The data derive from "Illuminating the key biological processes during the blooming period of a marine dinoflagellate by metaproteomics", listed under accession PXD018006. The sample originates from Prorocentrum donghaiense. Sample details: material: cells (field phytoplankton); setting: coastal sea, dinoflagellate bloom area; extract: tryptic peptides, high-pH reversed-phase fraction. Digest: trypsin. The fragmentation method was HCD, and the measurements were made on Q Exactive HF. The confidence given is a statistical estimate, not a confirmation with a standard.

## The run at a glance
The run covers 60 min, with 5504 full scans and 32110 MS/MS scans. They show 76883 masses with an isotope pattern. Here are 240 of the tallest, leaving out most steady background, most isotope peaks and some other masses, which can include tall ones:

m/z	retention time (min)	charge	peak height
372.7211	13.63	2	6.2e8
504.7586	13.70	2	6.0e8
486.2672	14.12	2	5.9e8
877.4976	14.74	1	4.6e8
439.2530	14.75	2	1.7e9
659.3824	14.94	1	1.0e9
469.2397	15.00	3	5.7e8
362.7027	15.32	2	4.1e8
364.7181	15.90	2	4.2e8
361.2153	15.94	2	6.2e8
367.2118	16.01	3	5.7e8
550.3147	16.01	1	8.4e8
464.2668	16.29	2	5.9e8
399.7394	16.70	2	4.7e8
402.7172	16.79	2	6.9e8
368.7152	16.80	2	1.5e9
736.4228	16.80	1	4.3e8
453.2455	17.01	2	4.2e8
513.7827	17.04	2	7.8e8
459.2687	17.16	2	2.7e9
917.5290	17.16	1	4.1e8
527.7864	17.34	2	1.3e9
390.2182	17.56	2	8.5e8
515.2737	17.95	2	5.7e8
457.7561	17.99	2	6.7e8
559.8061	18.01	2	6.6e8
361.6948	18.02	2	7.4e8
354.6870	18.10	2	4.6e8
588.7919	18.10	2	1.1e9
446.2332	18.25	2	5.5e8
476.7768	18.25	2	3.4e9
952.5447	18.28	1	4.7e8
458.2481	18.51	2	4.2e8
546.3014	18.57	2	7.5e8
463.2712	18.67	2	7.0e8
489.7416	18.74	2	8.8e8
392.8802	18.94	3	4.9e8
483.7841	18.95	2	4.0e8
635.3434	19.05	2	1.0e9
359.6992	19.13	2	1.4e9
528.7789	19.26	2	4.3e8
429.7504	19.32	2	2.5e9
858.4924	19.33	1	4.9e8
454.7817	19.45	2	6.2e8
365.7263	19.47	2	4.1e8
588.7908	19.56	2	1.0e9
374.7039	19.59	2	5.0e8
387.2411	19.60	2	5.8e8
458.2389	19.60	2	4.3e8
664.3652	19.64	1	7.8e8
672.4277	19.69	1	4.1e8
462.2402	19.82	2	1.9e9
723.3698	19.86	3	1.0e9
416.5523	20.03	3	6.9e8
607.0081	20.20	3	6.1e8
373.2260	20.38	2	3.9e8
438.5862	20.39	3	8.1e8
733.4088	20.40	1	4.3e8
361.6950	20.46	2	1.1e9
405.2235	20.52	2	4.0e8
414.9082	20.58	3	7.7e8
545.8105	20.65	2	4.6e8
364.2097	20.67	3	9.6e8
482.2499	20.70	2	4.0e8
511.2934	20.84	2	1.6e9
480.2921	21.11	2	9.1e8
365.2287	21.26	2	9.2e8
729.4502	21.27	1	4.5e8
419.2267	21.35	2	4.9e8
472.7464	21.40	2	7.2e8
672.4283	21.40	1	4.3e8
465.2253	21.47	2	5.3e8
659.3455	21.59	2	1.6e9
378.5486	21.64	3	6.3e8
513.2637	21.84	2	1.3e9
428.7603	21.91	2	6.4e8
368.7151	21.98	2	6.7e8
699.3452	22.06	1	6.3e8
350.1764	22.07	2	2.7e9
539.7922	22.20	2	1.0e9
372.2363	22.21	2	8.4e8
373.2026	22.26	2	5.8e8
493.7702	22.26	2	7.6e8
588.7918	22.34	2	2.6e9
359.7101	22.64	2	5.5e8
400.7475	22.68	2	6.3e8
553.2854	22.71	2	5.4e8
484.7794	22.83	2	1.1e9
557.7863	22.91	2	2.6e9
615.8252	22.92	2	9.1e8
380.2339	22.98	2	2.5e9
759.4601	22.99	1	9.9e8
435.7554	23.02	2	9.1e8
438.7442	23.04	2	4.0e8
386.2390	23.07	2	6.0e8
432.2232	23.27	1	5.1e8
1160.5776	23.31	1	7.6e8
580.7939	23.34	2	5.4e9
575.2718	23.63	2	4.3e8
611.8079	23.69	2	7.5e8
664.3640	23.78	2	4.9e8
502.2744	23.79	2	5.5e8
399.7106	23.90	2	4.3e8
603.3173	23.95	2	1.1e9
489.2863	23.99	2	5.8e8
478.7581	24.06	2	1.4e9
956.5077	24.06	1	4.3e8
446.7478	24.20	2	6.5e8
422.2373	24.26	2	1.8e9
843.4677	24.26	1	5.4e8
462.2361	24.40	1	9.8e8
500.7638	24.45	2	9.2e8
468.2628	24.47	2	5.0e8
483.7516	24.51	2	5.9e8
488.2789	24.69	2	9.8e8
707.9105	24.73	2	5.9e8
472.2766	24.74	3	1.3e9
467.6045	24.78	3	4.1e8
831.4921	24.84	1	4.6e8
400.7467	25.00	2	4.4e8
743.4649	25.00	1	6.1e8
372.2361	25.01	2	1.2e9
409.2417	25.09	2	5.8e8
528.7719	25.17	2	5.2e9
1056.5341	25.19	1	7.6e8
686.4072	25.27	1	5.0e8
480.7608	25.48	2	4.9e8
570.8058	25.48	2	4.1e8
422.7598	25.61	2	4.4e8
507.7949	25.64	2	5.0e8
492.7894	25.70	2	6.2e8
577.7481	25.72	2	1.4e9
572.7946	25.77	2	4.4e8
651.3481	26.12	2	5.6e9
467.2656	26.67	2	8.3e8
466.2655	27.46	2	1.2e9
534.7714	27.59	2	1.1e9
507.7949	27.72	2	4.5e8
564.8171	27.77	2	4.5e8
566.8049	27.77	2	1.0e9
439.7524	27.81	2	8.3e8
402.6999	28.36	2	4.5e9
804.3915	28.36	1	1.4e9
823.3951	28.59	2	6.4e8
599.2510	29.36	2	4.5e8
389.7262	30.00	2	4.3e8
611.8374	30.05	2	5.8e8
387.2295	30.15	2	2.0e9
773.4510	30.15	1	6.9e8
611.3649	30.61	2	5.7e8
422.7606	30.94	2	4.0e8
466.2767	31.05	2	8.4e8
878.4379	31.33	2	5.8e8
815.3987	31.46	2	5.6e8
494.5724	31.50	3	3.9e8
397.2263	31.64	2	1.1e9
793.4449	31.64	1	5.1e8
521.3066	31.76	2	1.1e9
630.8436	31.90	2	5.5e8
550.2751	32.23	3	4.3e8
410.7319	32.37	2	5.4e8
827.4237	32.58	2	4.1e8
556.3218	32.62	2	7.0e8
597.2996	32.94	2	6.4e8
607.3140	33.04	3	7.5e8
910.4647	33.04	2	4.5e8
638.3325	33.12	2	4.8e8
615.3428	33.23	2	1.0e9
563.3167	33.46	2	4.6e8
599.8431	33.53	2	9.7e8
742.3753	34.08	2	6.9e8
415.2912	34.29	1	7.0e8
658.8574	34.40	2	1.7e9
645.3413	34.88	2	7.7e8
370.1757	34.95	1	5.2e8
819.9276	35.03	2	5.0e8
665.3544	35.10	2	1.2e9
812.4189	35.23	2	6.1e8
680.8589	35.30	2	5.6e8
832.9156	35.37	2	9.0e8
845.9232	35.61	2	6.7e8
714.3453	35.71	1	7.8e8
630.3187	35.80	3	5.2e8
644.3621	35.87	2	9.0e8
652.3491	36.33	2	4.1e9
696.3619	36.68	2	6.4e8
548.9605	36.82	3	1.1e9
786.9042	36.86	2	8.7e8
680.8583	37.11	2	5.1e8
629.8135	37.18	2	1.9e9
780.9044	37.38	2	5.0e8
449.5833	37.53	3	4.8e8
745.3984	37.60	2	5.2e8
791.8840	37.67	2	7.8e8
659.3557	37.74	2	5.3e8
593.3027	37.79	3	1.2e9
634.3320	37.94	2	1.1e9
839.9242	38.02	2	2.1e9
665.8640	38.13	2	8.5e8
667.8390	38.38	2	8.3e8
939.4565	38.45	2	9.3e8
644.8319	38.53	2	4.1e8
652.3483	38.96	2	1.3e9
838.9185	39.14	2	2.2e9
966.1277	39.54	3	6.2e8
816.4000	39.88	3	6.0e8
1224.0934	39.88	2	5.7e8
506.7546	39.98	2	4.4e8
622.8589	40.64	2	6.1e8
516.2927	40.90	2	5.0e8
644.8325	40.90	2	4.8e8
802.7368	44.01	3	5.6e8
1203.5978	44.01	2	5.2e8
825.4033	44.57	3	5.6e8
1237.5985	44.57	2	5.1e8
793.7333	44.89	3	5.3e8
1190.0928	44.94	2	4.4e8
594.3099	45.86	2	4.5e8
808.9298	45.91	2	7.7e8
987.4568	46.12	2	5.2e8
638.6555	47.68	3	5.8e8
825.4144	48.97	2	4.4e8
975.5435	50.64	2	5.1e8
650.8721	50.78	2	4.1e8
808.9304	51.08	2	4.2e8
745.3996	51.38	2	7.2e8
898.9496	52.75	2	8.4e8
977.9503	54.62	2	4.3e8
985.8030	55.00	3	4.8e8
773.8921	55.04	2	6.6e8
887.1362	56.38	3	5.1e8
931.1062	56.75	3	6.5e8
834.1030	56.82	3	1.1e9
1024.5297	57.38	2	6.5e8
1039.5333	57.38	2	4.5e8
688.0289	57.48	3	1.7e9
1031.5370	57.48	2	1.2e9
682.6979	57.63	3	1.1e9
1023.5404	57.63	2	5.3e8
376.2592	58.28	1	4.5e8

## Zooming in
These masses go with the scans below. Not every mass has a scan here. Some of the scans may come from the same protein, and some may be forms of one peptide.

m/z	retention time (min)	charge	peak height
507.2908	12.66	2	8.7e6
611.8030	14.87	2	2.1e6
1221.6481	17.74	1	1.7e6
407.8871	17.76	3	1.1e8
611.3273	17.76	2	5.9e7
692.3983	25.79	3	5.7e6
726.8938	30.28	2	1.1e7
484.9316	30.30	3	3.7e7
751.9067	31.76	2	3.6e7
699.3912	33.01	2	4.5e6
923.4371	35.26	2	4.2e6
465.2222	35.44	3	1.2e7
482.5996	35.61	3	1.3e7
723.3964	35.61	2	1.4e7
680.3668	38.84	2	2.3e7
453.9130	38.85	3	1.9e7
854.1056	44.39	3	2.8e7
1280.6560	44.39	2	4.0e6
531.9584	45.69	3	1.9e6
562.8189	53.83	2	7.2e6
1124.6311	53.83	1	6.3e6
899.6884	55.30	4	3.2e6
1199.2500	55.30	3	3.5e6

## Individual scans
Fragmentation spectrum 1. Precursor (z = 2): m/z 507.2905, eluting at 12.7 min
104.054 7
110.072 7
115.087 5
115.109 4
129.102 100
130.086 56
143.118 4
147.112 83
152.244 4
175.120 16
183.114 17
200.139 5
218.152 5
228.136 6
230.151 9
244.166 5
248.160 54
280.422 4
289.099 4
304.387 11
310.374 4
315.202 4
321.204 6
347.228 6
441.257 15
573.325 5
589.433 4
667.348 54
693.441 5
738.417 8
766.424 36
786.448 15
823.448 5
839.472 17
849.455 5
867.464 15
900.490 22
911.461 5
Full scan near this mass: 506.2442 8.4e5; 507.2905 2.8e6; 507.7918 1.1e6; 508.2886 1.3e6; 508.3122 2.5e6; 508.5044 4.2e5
Putative IDs:
1) LNGRPEVTK - 99%
Protein: Uncharacterized protein (PCOR1329_LOCUS53963, A0ABN9V2A4, Prorocentrum cordatum)
Fragment matches: y1-H2O 129.10 | y1-NH3 130.09 | y1 147.11 | a2 200.14 | b2 228.14 | y2-H2O 230.15 | y2 248.16 | y3 347.23 | b4 441.26 | y5 573.33 | b6 667.35 | b7 766.42 | y7 786.45 | a8 839.47 | b8-H2O 849.46 | b8 867.46 | y8 900.49

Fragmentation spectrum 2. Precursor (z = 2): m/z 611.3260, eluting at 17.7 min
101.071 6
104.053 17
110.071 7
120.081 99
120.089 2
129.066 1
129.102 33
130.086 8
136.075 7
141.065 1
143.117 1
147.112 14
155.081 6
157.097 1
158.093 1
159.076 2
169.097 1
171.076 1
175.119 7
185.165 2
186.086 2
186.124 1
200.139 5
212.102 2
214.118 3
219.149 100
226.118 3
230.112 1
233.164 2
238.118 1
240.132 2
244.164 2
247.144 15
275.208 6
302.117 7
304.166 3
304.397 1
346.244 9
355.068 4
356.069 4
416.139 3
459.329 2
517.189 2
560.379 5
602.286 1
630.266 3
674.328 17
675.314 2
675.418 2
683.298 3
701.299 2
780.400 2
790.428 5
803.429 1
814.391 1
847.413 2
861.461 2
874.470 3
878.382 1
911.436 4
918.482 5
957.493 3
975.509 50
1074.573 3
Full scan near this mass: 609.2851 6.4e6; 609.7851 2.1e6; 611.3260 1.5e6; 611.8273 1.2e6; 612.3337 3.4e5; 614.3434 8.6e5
Putative IDs:
1) FVGGADDTIAKK - 99%
Protein: Glutaredoxin domain-containing protein (PCOR1329_LOCUS28774, A0ABN9SDS7, Prorocentrum cordatum)
Fragment matches: int GA-CO 101.07 | Imm-F 120.08 | int GA 129.07 | y1-H2O 129.10 | y1-NH3 130.09 | y1 147.11 | int VG 157.10 | int GGA 186.09 | int AK 200.14 | int VGG 214.12 | a2 219.15 | b2 247.14 | y2 275.21 | b3 304.17 | y3 346.24 | y4 459.33 | y5 560.38 | y7 790.43 | y8 861.46 | y9 918.48 | y10-H2O 957.49 | y10 975.51 | y11 1074.57

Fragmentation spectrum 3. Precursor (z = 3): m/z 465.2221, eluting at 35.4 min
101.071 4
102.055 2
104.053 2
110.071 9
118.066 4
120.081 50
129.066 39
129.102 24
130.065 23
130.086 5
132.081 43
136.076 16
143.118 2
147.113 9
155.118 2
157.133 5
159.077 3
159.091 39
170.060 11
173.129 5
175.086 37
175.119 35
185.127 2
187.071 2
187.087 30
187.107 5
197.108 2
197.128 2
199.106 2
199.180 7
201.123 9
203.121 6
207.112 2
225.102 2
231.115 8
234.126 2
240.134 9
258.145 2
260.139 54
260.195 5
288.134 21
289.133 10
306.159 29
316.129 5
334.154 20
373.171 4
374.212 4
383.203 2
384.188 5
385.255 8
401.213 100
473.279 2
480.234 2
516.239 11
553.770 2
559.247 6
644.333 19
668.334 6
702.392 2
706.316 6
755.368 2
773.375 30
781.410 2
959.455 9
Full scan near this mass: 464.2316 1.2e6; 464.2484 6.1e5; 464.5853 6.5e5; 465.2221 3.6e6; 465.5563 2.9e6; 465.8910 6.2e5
Putative IDs:
1) TWFWEKDPER - 99%
Protein: peptidylprolyl isomerase (PCOR1329_LOCUS19285, A0ABN9RBC1, Prorocentrum cordatum)
Fragment matches: Imm-E 102.06 | Imm-F 120.08 | Imm-W 159.09 | y1 175.12 | int EK-H2O 240.13 | int EK 258.15 | a2 260.14 | b2 288.13 | int WF-CO 306.16 | int WE 316.13 | int WF 334.15 | int EKD 373.17 | y3-H2O 383.20 | y3-NH3 384.19 | y3 401.21 | y7²⁺ 480.23 | y4 516.24 | y8²⁺ 553.77 | int WEKD 559.25 | y5 644.33 | y6-H2O 755.37 | y6 773.38 | y7 959.46

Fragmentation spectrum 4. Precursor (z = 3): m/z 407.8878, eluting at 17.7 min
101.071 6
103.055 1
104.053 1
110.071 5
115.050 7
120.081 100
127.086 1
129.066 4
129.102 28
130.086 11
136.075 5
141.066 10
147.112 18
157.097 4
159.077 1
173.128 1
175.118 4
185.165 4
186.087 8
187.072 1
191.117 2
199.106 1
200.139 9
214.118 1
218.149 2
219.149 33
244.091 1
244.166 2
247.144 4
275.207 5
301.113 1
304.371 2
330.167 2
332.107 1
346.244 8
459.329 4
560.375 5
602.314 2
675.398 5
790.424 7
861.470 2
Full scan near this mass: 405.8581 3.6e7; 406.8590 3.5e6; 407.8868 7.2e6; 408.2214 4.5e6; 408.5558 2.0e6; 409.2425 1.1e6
Same neutral mass as scan 2, at another charge and at about the same time. The peaks in common include that scan's b2, y1, y2, y3, y4, y5, y7 and y8.
Putative IDs:
1) FVGGADDTIAKK - 99%
Protein: Glutaredoxin domain-containing protein (PCOR1329_LOCUS28774, A0ABN9SDS7, Prorocentrum cordatum)
Fragment matches: int GA-CO 101.07 | int GG 115.05 | Imm-F 120.08 | int GA 129.07 | y1-H2O 129.10 | y1-NH3 130.09 | y1 147.11 | int VG 157.10 | int AD-CO 159.08 | int GGA 186.09 | int AD 187.07 | int AK 200.14 | int VGG 214.12 | a2 219.15 | int GAD 244.09 | b2 247.14 | y2 275.21 | int GGAD 301.11 | int DTI 330.17 | int DDT 332.11 | y3 346.24 | y4 459.33 | y5 560.38 | y6 675.40 | y7 790.42 | y8 861.47

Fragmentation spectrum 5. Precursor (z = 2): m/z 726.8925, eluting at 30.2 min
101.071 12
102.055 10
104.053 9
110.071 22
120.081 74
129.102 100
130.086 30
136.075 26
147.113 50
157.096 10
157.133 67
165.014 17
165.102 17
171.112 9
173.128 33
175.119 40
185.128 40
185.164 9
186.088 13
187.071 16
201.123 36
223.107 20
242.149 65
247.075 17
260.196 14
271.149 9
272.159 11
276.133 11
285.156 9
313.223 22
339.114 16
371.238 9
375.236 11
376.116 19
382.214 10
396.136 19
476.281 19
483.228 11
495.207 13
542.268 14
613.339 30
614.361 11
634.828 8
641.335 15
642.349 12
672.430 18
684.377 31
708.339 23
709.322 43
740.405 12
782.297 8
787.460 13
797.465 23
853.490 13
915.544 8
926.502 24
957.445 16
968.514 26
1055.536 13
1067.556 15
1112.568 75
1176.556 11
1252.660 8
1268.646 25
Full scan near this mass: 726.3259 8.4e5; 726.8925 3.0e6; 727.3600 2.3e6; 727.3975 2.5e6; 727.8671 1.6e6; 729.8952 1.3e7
Putative IDs:
1) AIGVGEELAHTSLR - 99%
Protein: cysteine desulfurase (PCOR1329_LOCUS44100, A0ABN9U0F9, Prorocentrum cordatum)
Fragment matches: Imm-E 102.06 | Imm-H 110.07 | a2 157.13 | y1 175.12 | b2 185.13 | b3 242.15 | y3 375.24 | y4 476.28 | y5 613.34 | y12²⁺ 634.83 | y6 684.38 | y7 797.47 | y8 926.50 | y9 1055.54 | y10 1112.57 | y12 1268.65

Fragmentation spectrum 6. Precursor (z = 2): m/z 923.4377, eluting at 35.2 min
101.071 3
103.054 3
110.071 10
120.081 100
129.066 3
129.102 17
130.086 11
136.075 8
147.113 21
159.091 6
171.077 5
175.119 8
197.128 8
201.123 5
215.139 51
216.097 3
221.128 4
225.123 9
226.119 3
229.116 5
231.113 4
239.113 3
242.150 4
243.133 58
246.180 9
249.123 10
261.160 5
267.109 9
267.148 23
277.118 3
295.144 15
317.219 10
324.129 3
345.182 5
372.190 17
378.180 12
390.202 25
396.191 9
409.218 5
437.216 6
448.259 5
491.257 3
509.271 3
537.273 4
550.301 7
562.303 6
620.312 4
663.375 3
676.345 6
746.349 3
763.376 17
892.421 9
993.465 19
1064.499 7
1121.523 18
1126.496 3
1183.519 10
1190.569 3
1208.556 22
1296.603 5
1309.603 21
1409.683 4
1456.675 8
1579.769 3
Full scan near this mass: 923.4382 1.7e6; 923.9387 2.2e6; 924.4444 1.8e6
Putative IDs:
1) E[Methyl]VFFTSGATESNNMAVK - 90%
Protein: cysteine desulfurase (PCOR1329_LOCUS44100, A0ABN9U0F9, Prorocentrum cordatum)
Fragment matches: int GA-CO 101.07 | Imm-F 120.08 | int GA 129.07 | y1-H2O 129.10 | y1-NH3 130.09 | y1 147.11 | a2 215.14 | int SGA 216.10 | int FT-CO 221.13 | b2-H2O 225.12 | int FT-H2O 231.11 | b2 243.13 | y2 246.18 | int FT 249.12 | int FF-CO 267.15 | int FF 295.14 | y3 317.22 | b3-H2O 372.19 | int FFT-H2O 378.18 | b3 390.20 | int FFT 396.19 | y4 448.26 | a4 509.27 | b4 537.27 | y5 562.30 | b5-H2O 620.31 | y6 676.35 | y7-NH3 746.35 | y7 763.38 | y8 892.42 | y9 993.47 | y10 1064.50 | y11 1121.52 | y12 1208.56 | y13 1309.60 | y14 1456.68

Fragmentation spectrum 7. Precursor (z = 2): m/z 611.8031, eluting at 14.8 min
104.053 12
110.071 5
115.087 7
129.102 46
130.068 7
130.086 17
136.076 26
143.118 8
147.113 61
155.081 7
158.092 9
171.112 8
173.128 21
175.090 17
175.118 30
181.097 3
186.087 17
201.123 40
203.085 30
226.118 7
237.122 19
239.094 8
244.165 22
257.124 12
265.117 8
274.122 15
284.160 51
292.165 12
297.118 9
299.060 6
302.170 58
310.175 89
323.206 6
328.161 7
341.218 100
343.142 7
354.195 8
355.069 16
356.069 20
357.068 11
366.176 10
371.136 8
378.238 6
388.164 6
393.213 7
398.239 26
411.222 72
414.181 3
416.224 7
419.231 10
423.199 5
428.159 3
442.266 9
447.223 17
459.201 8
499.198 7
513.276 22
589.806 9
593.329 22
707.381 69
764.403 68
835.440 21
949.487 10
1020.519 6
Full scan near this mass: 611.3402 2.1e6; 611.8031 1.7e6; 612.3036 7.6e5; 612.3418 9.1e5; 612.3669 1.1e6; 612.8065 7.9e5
Putative IDs:
1) MAANAGPPPPSGR - 99%
Protein: RNA helicase (PCOR1329_LOCUS11503, A0ABN9QJ04, Prorocentrum cordatum)
Fragment matches: Imm-M 104.05 | y1-NH3 158.09 | a2 175.09 | y1 175.12 | b2 203.09 | int AGP 226.12 | int AAN 257.12 | b3 274.12 | int PPP 292.17 | int AANA 328.16 | y7²⁺ 354.20 | b4-NH3 371.14 | b4 388.16 | y4 416.22 | b5 459.20 | b6-NH3 499.20 | y5 513.28 | y7 707.38 | y8 764.40 | y9 835.44 | y10 949.49 | y11 1020.52

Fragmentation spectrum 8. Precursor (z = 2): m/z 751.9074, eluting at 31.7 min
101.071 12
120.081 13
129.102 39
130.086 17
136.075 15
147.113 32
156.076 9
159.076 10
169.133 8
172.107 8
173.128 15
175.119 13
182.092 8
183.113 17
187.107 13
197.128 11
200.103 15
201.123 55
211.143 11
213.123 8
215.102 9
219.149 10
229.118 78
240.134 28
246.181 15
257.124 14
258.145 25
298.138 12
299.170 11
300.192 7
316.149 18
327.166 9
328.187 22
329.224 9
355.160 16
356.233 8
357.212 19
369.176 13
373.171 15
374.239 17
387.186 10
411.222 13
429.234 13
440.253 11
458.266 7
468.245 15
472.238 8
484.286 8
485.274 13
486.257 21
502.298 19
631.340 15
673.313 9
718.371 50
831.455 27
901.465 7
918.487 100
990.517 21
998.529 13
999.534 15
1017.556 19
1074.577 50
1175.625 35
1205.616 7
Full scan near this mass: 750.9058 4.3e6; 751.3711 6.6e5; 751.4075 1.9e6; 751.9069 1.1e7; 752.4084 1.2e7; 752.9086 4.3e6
Putative IDs:
1) LDVTGVSLSEQQVK - 99%
Protein: Cyclopropane-fatty-acyl-phospholipid synthase (PCOR1329_LOCUS31655, A0ABN9SQZ3, Prorocentrum cordatum)
Fragment matches: Imm-Q 101.07 | y1-H2O 129.10 | y1-NH3 130.09 | y1 147.11 | int TG 159.08 | int VS 187.11 | a2 201.12 | int DV 215.10 | b2 229.12 | int VTG-H2O 240.13 | y2 246.18 | int QQ 257.12 | int VTG 258.15 | int DVT-H2O 298.14 | a3 300.19 | int DVT 316.15 | b3 328.19 | y3-NH3 357.21 | int DVTG 373.17 | y3 374.24 | b4-H2O 411.22 | b4 429.23 | b5-H2O 468.25 | y4-H2O 484.29 | y4-NH3 485.27 | b5 486.26 | y4 502.30 | y5 631.34 | y6 718.37 | y7 831.46 | y8-NH3 901.47 | y8 918.49 | y9 1017.56 | y10 1074.58 | y11 1175.63

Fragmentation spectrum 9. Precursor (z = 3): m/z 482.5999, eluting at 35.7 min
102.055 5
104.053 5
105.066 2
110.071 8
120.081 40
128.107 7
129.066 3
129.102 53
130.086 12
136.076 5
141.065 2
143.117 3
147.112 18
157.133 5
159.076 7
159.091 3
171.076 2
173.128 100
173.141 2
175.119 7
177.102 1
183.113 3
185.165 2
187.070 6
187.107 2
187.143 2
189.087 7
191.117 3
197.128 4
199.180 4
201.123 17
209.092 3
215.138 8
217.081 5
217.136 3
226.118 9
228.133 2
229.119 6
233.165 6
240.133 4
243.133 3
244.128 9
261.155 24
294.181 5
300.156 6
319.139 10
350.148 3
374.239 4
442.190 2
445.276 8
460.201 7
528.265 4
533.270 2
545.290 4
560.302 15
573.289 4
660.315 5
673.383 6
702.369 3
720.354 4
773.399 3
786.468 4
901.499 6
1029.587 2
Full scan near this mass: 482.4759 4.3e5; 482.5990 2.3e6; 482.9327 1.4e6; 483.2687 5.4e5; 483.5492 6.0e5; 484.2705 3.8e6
Putative IDs:
1) SISEKDLIDAINK - 99%
Protein: AAA+ ATPase domain-containing protein (PCOR1329_LOCUS42811, A0ABN9TWX9, Prorocentrum cordatum)
Fragment matches: Imm-E 102.06 | y1-H2O 129.10 | y1-NH3 130.09 | y1 147.11 | int DA-CO 159.08 | a2 173.13 | b2-H2O 183.11 | int DA 187.07 | int SE-CO 189.09 | b2 201.12 | int SE 217.08 | int IN 228.13 | int DL 229.12 | y2-NH3 244.13 | y2 261.16 | int IDA 300.16 | y3 374.24 | y4 445.28 | int SEKD 460.20 | b5-NH3 528.27 | b5 545.29 | y5 560.30 | b6 660.32 | y6 673.38 | b7 773.40 | y7 786.47 | y8 901.50 | y9 1029.59

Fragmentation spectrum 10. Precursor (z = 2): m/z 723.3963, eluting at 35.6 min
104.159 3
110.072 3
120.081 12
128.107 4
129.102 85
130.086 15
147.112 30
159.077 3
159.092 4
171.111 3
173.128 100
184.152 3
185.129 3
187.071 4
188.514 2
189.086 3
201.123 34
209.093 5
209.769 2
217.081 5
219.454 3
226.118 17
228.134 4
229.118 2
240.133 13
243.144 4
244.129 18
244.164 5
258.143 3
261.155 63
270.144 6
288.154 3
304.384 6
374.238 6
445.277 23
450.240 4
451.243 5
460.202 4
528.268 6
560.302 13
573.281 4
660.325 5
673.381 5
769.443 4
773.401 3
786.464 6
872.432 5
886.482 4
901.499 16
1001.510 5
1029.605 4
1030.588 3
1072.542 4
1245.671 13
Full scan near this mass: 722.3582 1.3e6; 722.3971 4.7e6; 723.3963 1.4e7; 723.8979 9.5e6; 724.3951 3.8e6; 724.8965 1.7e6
The same neutral mass as scan 9, at another charge and at about the same time. Recurring here: scan 9's y2, y3, y4, y5, y6, y7, y8 and y9.
Putative IDs:
1) SISEKDLIDAINK - 99%
Protein: AAA+ ATPase domain-containing protein (PCOR1329_LOCUS42811, A0ABN9TWX9, Prorocentrum cordatum)
Fragment matches: y1-H2O 129.10 | y1-NH3 130.09 | y1 147.11 | int DA-CO 159.08 | a2 173.13 | int AI 185.13 | int DA 187.07 | int SE-CO 189.09 | b2 201.12 | int SE 217.08 | int IN 228.13 | int DL 229.12 | int EK-H2O 240.13 | y2-H2O 243.14 | y2-NH3 244.13 | int EK 258.14 | y2 261.16 | b3-H2O 270.14 | b3 288.15 | y3 374.24 | y4 445.28 | int SEKD 460.20 | b5-NH3 528.27 | y5 560.30 | b6 660.33 | y6 673.38 | y7-NH3 769.44 | b7 773.40 | y7 786.46 | b8 886.48 | y8 901.50 | b9 1001.51 | y9 1029.61 | b10 1072.54 | y11 1245.67

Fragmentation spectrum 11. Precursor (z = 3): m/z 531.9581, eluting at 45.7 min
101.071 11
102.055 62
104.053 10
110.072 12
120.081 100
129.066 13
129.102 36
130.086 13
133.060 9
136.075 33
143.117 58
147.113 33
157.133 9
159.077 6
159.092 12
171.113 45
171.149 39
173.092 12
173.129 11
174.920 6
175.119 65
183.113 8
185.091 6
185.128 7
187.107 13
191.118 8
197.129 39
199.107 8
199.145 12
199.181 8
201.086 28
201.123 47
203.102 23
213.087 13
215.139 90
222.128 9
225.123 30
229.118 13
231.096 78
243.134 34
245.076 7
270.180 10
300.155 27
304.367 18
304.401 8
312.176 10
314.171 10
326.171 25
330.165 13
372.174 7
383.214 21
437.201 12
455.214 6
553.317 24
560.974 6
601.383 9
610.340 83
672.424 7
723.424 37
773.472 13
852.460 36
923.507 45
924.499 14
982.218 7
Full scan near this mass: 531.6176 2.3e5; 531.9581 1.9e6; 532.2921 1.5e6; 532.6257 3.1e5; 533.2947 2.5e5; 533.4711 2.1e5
Putative IDs:
1) ELTEVVAELGGLAHR - 99%
Protein: Uncharacterized protein (PCOR1329_LOCUS21379, A0ABN9RR41, Prorocentrum cordatum)
Fragment matches: a1 102.06 | Imm-H 110.07 | y1 175.12 | a2 215.14 | b2-H2O 225.12 | b2 243.13 | int VVA 270.18 | int VAE 300.16 | y2 312.18 | int AEL 314.17 | b3-H2O 326.17 | int TEV 330.17 | y3 383.21 | b4-H2O 455.21 | y5 553.32 | y6 610.34 | y7 723.42 | y8 852.46 | y9 923.51

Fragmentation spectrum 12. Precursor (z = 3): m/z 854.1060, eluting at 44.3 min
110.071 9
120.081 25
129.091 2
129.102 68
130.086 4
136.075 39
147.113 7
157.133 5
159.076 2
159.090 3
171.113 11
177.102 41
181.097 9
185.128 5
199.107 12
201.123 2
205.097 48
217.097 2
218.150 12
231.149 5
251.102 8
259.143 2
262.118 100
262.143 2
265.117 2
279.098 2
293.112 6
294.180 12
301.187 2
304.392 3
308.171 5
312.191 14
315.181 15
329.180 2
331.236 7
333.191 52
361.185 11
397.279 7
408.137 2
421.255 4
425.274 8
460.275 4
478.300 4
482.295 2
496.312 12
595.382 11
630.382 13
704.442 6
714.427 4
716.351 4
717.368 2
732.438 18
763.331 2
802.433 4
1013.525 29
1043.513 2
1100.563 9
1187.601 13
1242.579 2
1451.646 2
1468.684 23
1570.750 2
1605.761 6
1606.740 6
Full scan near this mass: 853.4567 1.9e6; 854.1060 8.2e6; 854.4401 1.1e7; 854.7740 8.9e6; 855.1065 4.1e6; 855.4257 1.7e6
Putative IDs:
1) GFGVPTLIAVHPENDPNGDGLEIAK - 99%
Protein: Acetohydroxy-acid reductoisomerase (PCOR1329_LOCUS66283, A0ABN9WGG9, Prorocentrum cordatum)
Fragment matches: Imm-H 110.07 | Imm-F 120.08 | y1-H2O 129.10 | y1-NH3 130.09 | y1 147.11 | int IA-CO 157.13 | int AV 171.11 | a2 177.10 | int PT-H2O 181.10 | int IA 185.13 | int PT 199.11 | y2-NH3 201.12 | b2 205.10 | y2 218.15 | b3 262.12 | int PTL-H2O 294.18 | int AVH 308.17 | int PTL 312.19 | y3 331.24 | a4 333.19 | b4 361.19 | int LIAV 397.28 | int IAVH 421.26 | int PTLI 425.27 | y4 460.28 | int PTLIA 496.31 | int PTLIAV 595.38 | y6 630.38 | y8 802.43 | y10 1013.53 | y20-NH3²⁺ 1043.51 | y21²⁺ 1100.56 | y12 1242.58 | y14-NH3 1451.65 | y14 1468.68 | y15 1605.76

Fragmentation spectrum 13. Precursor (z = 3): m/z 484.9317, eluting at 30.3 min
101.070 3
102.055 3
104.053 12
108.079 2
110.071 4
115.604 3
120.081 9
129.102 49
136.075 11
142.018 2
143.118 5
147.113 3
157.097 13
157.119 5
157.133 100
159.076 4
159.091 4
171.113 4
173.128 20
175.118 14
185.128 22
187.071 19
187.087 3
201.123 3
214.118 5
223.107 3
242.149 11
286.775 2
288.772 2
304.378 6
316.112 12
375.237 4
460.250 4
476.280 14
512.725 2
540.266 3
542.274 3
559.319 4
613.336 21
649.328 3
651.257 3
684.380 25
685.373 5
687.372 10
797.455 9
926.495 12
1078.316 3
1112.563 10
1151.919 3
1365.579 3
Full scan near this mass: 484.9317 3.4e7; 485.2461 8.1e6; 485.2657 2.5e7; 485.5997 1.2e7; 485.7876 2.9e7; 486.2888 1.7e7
Same neutral mass as scan 5, in a different charge state and at about the same time. The peaks in common include that scan's y1, y3, y4, y5, y6, y7, y8 and y10.
Putative IDs:
1) AIGVGEELAHTSLR - 99%
Protein: cysteine desulfurase (PCOR1329_LOCUS44100, A0ABN9U0F9, Prorocentrum cordatum)
Fragment matches: Imm-E 102.06 | Imm-H 110.07 | int GV-CO 129.10 | int IG-CO 143.12 | int GV 157.10 | a2 157.13 | int GE-CO 159.08 | int IG 171.11 | int SL-CO 173.13 | y1 175.12 | b2 185.13 | int GE 187.07 | int SL 201.12 | int GVG 214.12 | b3 242.15 | int GEE 316.11 | y3 375.24 | y4 476.28 | y5 613.34 | y6 684.38 | y7 797.46 | y8 926.50 | y10 1112.56

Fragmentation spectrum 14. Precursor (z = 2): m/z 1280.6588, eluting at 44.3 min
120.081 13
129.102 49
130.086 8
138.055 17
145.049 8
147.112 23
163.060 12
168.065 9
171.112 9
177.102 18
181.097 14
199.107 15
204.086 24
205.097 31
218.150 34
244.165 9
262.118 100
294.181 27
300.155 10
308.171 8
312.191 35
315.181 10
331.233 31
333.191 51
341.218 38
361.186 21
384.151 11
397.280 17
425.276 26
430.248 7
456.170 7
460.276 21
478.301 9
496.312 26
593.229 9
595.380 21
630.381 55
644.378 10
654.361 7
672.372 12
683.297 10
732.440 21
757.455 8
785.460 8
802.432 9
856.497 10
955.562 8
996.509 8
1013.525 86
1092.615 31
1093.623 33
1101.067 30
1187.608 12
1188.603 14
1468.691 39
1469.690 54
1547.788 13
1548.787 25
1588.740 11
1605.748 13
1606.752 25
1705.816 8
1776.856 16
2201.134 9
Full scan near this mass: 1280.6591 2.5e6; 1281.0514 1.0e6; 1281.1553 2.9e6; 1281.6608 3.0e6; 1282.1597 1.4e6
The same neutral mass as scan 12, in a different charge state and at about the same time. Recurring here: that scan's y2, y3, y4, y6, y8, y10, y14 and y15.
Putative IDs:
1) GFGVPTLIAVHPENDPNGDGLEIAK - 99%
Protein: Acetohydroxy-acid reductoisomerase (PCOR1329_LOCUS66283, A0ABN9WGG9, Prorocentrum cordatum)
Fragment matches: Imm-F 120.08 | y1-H2O 129.10 | y1-NH3 130.09 | y1 147.11 | int AV 171.11 | a2 177.10 | int PT-H2O 181.10 | int PT 199.11 | b2 205.10 | y2 218.15 | b3 262.12 | int PTL-H2O 294.18 | int GLE 300.16 | int AVH 308.17 | int PTL 312.19 | y3 331.23 | a4 333.19 | b4 361.19 | int DPNG 384.15 | int LIAV 397.28 | int PTLI 425.28 | int PEND 456.17 | y4 460.28 | int PTLIA 496.31 | int PTLIAV 595.38 | y6 630.38 | a7 644.38 | b7-H2O 654.36 | b7 672.37 | a8 757.46 | b8 785.46 | y8 802.43 | b9 856.50 | b10 955.56 | y10 1013.53 | b11 1092.62 | b11 M+1 1093.62 | y14 1468.69 | y14 M+1 1469.69 | b15 1547.79 | y15 1605.75 | y15 M+1 1606.75

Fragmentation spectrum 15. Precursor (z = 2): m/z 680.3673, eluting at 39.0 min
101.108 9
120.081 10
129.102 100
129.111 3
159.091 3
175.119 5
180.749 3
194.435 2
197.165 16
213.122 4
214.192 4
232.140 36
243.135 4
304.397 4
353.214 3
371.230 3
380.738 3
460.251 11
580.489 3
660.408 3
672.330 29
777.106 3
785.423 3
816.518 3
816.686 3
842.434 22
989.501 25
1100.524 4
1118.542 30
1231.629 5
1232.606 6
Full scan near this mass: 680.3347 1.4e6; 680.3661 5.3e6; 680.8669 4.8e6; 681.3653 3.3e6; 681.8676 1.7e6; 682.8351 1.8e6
Putative IDs:
1) KIEFGLPDLDGR - 99%
Protein: AAA+ ATPase domain-containing protein (PCOR1329_LOCUS42811, A0ABN9TWX9, Prorocentrum cordatum)
Fragment matches: a1 101.11 | Imm-F 120.08 | y1 175.12 | a2 214.19 | y2 232.14 | int IE 243.14 | b3-H2O 353.21 | b3 371.23 | y4 460.25 | y6 672.33 | y8 842.43 | y9 989.50 | y10-H2O 1100.52 | y10 1118.54 | y11 1231.63

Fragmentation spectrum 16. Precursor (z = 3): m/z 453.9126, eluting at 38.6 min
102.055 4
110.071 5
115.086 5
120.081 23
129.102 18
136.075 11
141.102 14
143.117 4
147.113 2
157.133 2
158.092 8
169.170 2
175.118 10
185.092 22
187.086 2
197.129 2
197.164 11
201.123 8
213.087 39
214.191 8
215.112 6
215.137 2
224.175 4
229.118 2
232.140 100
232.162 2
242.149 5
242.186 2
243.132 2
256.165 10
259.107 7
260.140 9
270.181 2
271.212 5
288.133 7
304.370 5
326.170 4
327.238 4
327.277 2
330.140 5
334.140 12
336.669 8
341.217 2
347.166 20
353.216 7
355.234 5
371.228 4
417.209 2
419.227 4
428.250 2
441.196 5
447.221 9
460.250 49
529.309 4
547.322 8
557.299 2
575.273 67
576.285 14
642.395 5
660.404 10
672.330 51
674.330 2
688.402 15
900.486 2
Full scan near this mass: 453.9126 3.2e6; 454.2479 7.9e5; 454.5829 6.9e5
The same neutral mass as scan 15, at another charge and at about the same time. The peaks in common include scan 15's b3, y1, y2, y4 and y6.
Putative IDs:
1) KIEFGLPDLDGR - 99%
Protein: AAA+ ATPase domain-containing protein (PCOR1329_LOCUS42811, A0ABN9TWX9, Prorocentrum cordatum)
Fragment matches: Imm-E 102.06 | Imm-F 120.08 | y1-NH3 158.09 | y1 175.12 | int PD-CO 185.09 | int DL-CO 201.12 | int PD 213.09 | a2 214.19 | y2-NH3 215.11 | int IE-CO 215.14 | b2-H2O 224.18 | int DL 229.12 | y2 232.14 | b2 242.19 | int IE 243.13 | int LPD 326.17 | y3-NH3 330.14 | int EFG 334.14 | y6²⁺ 336.67 | y3 347.17 | b3-H2O 353.22 | b3 371.23 | int PDLD 441.20 | int IEFG 447.22 | y4 460.25 | y5 575.27 | a6 660.40 | y6 672.33 | b6 688.40 | b8 900.49

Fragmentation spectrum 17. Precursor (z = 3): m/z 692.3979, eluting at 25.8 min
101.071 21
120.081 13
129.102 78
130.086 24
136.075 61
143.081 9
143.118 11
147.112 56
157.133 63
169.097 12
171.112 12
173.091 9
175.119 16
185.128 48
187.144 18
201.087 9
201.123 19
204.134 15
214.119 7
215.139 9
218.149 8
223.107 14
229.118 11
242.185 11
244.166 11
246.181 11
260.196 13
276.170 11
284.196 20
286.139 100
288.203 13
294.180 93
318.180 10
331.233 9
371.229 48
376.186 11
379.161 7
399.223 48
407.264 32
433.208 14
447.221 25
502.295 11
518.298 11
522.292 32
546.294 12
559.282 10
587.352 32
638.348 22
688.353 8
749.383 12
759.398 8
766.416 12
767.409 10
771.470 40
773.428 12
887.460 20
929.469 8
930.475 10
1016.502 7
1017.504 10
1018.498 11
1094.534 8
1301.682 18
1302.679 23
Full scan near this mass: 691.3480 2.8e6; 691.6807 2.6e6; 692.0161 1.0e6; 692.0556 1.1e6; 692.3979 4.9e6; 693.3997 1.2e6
Putative IDs: no confident match

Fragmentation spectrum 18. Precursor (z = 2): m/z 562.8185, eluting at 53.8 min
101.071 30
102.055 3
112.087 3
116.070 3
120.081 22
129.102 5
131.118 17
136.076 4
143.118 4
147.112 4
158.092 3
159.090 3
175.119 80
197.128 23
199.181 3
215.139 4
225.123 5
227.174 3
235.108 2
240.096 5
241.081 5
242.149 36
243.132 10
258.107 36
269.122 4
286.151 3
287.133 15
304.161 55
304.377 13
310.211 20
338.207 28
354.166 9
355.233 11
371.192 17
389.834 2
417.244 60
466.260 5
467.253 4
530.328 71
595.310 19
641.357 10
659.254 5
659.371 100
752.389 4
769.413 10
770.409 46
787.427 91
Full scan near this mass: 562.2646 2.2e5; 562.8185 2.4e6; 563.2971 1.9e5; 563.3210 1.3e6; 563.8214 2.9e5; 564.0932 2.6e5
Putative IDs:
1) [Gln->pyro-Glu]-QLIQELIER - 99%
Protein: Uncharacterized protein (PCOR1329_LOCUS31310, A0ABN9SPA8, Prorocentrum cordatum)
Fragment matches: Imm-Q 101.07 | Imm-E 102.06 | Imm-R-NH3 112.09 | y1-NH3 158.09 | y1 175.12 | a2 197.13 | int LI-CO 199.18 | int EL-CO 215.14 | b2 225.12 | int LI 227.17 | int QE-H2O 240.10 | int IQ 242.15 | int EL 243.13 | int QE 258.11 | y2-H2O 286.15 | y2-NH3 287.13 | y2 304.16 | a3 310.21 | b3 338.21 | int LIQ 355.23 | int IQE 371.19 | y3 417.24 | b4 466.26 | y4 530.33 | b5 595.31 | y5-H2O 641.36 | y5 659.37 | y6-H2O 769.41 | y6-NH3 770.41 | y6 787.43

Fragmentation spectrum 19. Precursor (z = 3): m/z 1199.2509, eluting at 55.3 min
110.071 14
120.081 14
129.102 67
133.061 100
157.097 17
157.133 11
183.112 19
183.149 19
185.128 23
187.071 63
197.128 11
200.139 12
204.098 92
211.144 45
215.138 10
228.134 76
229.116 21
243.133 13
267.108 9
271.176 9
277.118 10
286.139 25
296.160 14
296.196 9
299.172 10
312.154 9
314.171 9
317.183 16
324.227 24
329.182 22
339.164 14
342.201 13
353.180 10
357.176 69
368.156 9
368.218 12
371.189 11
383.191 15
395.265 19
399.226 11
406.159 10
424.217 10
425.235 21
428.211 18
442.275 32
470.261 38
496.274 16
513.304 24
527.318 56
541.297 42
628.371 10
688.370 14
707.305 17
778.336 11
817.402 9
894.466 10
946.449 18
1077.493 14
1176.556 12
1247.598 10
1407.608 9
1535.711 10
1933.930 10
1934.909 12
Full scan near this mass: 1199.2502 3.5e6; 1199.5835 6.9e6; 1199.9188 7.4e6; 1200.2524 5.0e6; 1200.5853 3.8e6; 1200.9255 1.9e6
Putative IDs:
1) AGVELAFEEMVAVGMKPESAYYESLHETPLIAN - 99%
Protein: Acetohydroxy-acid reductoisomerase (PCOR1329_LOCUS66283, A0ABN9WGG9, Prorocentrum cordatum)
Fragment matches: Imm-H 110.07 | Imm-F 120.08 | int GV-CO 129.10 | y1 133.06 | int GV 157.10 | int LA-CO 157.13 | int PL-CO 183.15 | int LA 185.13 | y2-NH3 187.07 | a3 200.14 | y2 204.10 | int PL 211.14 | int EL-CO 215.14 | b3 228.13 | int VE 229.12 | int EL 243.13 | int HE 267.11 | int FE 277.12 | int GVE 286.14 | int ELA-H2O 296.16 | y3-H2O 299.17 | int ELA 314.17 | y3 317.18 | int PLI 324.23 | a4 329.18 | b4-H2O 339.16 | int VEL 342.20 | b4 357.18 | int HET 368.16 | int PLIA 395.27 | int GVEL 399.23 | int FEE 406.16 | b5 470.26 | a6 513.30 | y5 527.32 | b6 541.30 | y6 628.37 | b7 688.37 | b8 817.40 | y8 894.47 | b9 946.45 | b10 1077.49 | b11 1176.56 | b12 1247.60 | y17 1933.93

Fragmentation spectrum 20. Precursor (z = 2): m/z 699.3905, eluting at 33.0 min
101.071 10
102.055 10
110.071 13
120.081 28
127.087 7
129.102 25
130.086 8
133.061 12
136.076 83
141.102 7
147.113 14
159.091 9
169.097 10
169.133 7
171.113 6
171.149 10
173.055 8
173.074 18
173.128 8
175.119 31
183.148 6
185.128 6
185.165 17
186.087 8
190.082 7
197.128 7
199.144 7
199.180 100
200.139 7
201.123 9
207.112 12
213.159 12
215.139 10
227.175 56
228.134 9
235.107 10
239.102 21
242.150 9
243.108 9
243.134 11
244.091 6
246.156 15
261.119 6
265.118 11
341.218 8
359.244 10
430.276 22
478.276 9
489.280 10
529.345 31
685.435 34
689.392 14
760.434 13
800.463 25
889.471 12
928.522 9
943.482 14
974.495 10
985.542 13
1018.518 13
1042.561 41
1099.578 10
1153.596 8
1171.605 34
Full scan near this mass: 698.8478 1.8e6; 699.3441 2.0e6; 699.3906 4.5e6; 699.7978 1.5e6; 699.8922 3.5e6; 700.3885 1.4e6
Putative IDs:
1) LLEGGQDGVVALAR - 99%
Protein: Uncharacterized protein (PCOR1329_LOCUS3880, A0ABN9PN03, Prorocentrum cordatum)
Fragment matches: Imm-Q 101.07 | Imm-E 102.06 | int VA 171.11 | int VV-CO 171.15 | int DG 173.06 | y1 175.12 | int AL 185.13 | int GQ 186.09 | int VV 199.14 | a2 199.18 | int LE-CO 215.14 | b2 227.18 | int GGQ 243.11 | int LE 243.13 | int QD 244.09 | y2 246.16 | y3 359.24 | y4 430.28 | y5 529.35 | y7 685.44 | y8 800.46 | y9 928.52 | y10 985.54 | y11 1042.56 | y12-H2O 1153.60 | y12 1171.61

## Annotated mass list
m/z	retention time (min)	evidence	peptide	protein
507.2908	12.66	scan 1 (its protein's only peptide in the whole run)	LNGRPEVTK	Uncharacterized protein (A0ABN9V2A4) (rests on one peptide)
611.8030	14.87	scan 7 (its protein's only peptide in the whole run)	MAANAGPPPPSGR	RNA helicase (A0ABN9QJ04) (rests on one peptide)
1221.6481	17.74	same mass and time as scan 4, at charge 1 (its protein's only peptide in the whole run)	FVGGADDTIAKK	Glutaredoxin domain-containing protein (A0ABN9SDS7) (rests on one peptide)
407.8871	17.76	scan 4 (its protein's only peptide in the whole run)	FVGGADDTIAKK	Glutaredoxin domain-containing protein (A0ABN9SDS7) (rests on one peptide)
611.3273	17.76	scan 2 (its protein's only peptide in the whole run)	FVGGADDTIAKK	Glutaredoxin domain-containing protein (A0ABN9SDS7) (rests on one peptide)
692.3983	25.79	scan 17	no label	-
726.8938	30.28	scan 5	AIGVGEELAHTSLR	cysteine desulfurase (A0ABN9U0F9)
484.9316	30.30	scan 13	AIGVGEELAHTSLR	cysteine desulfurase (A0ABN9U0F9)
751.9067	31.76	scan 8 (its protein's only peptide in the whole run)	LDVTGVSLSEQQVK	Cyclopropane-fatty-acyl-phospholipid synthase (A0ABN9SQZ3) (rests on one peptide)
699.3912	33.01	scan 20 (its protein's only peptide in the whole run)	LLEGGQDGVVALAR	Uncharacterized protein (A0ABN9PN03) (rests on one peptide)
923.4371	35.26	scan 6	E[Methyl]VFFTSGATESNNMAVK	cysteine desulfurase (A0ABN9U0F9)
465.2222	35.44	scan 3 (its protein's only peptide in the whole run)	TWFWEKDPER	peptidylprolyl isomerase (A0ABN9RBC1) (rests on one peptide)
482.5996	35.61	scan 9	SISEKDLIDAINK	AAA+ ATPase domain-containing protein (A0ABN9TWX9)
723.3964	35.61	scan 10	SISEKDLIDAINK	AAA+ ATPase domain-containing protein (A0ABN9TWX9)
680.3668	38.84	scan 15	KIEFGLPDLDGR	AAA+ ATPase domain-containing protein (A0ABN9TWX9)
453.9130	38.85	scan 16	KIEFGLPDLDGR	AAA+ ATPase domain-containing protein (A0ABN9TWX9)
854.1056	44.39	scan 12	GFGVPTLIAVHPENDPNGDGLEIAK	Acetohydroxy-acid reductoisomerase (A0ABN9WGG9)
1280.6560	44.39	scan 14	GFGVPTLIAVHPENDPNGDGLEIAK	Acetohydroxy-acid reductoisomerase (A0ABN9WGG9)
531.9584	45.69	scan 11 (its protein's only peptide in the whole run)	ELTEVVAELGGLAHR	Uncharacterized protein (A0ABN9RR41) (rests on one peptide)
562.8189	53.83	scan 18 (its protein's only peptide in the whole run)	[Gln->pyro-Glu]-QLIQELIER	Uncharacterized protein (A0ABN9SPA8) (rests on one peptide)
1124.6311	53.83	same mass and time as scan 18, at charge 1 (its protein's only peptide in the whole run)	[Gln->pyro-Glu]-QLIQELIER	Uncharacterized protein (A0ABN9SPA8) (rests on one peptide)
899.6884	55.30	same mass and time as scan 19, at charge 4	AGVELAFEEMVAVGMKPESAYYESLHETPLIAN	Acetohydroxy-acid reductoisomerase (A0ABN9WGG9)
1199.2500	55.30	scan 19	AGVELAFEEMVAVGMKPESAYYESLHETPLIAN	Acetohydroxy-acid reductoisomerase (A0ABN9WGG9)

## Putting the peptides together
- Scans 5, 6 and 13: 2 peptides of cysteine desulfurase (PCOR1329_LOCUS44100, A0ABN9U0F9, Prorocentrum cordatum). These scans cover residues 105-121 and 381-394 of its 629 residues.
- Scans 9, 10, 15 and 16: 2 peptides of AAA+ ATPase domain-containing protein (PCOR1329_LOCUS42811, A0ABN9TWX9, Prorocentrum cordatum). These scans cover residues 400-411 and 463-475 of its 493 residues.
- Scans 12, 14 and 19: 2 peptides of Acetohydroxy-acid reductoisomerase (PCOR1329_LOCUS66283, A0ABN9WGG9, Prorocentrum cordatum). These scans cover residues 18-42 and 217-249 of its 344 residues.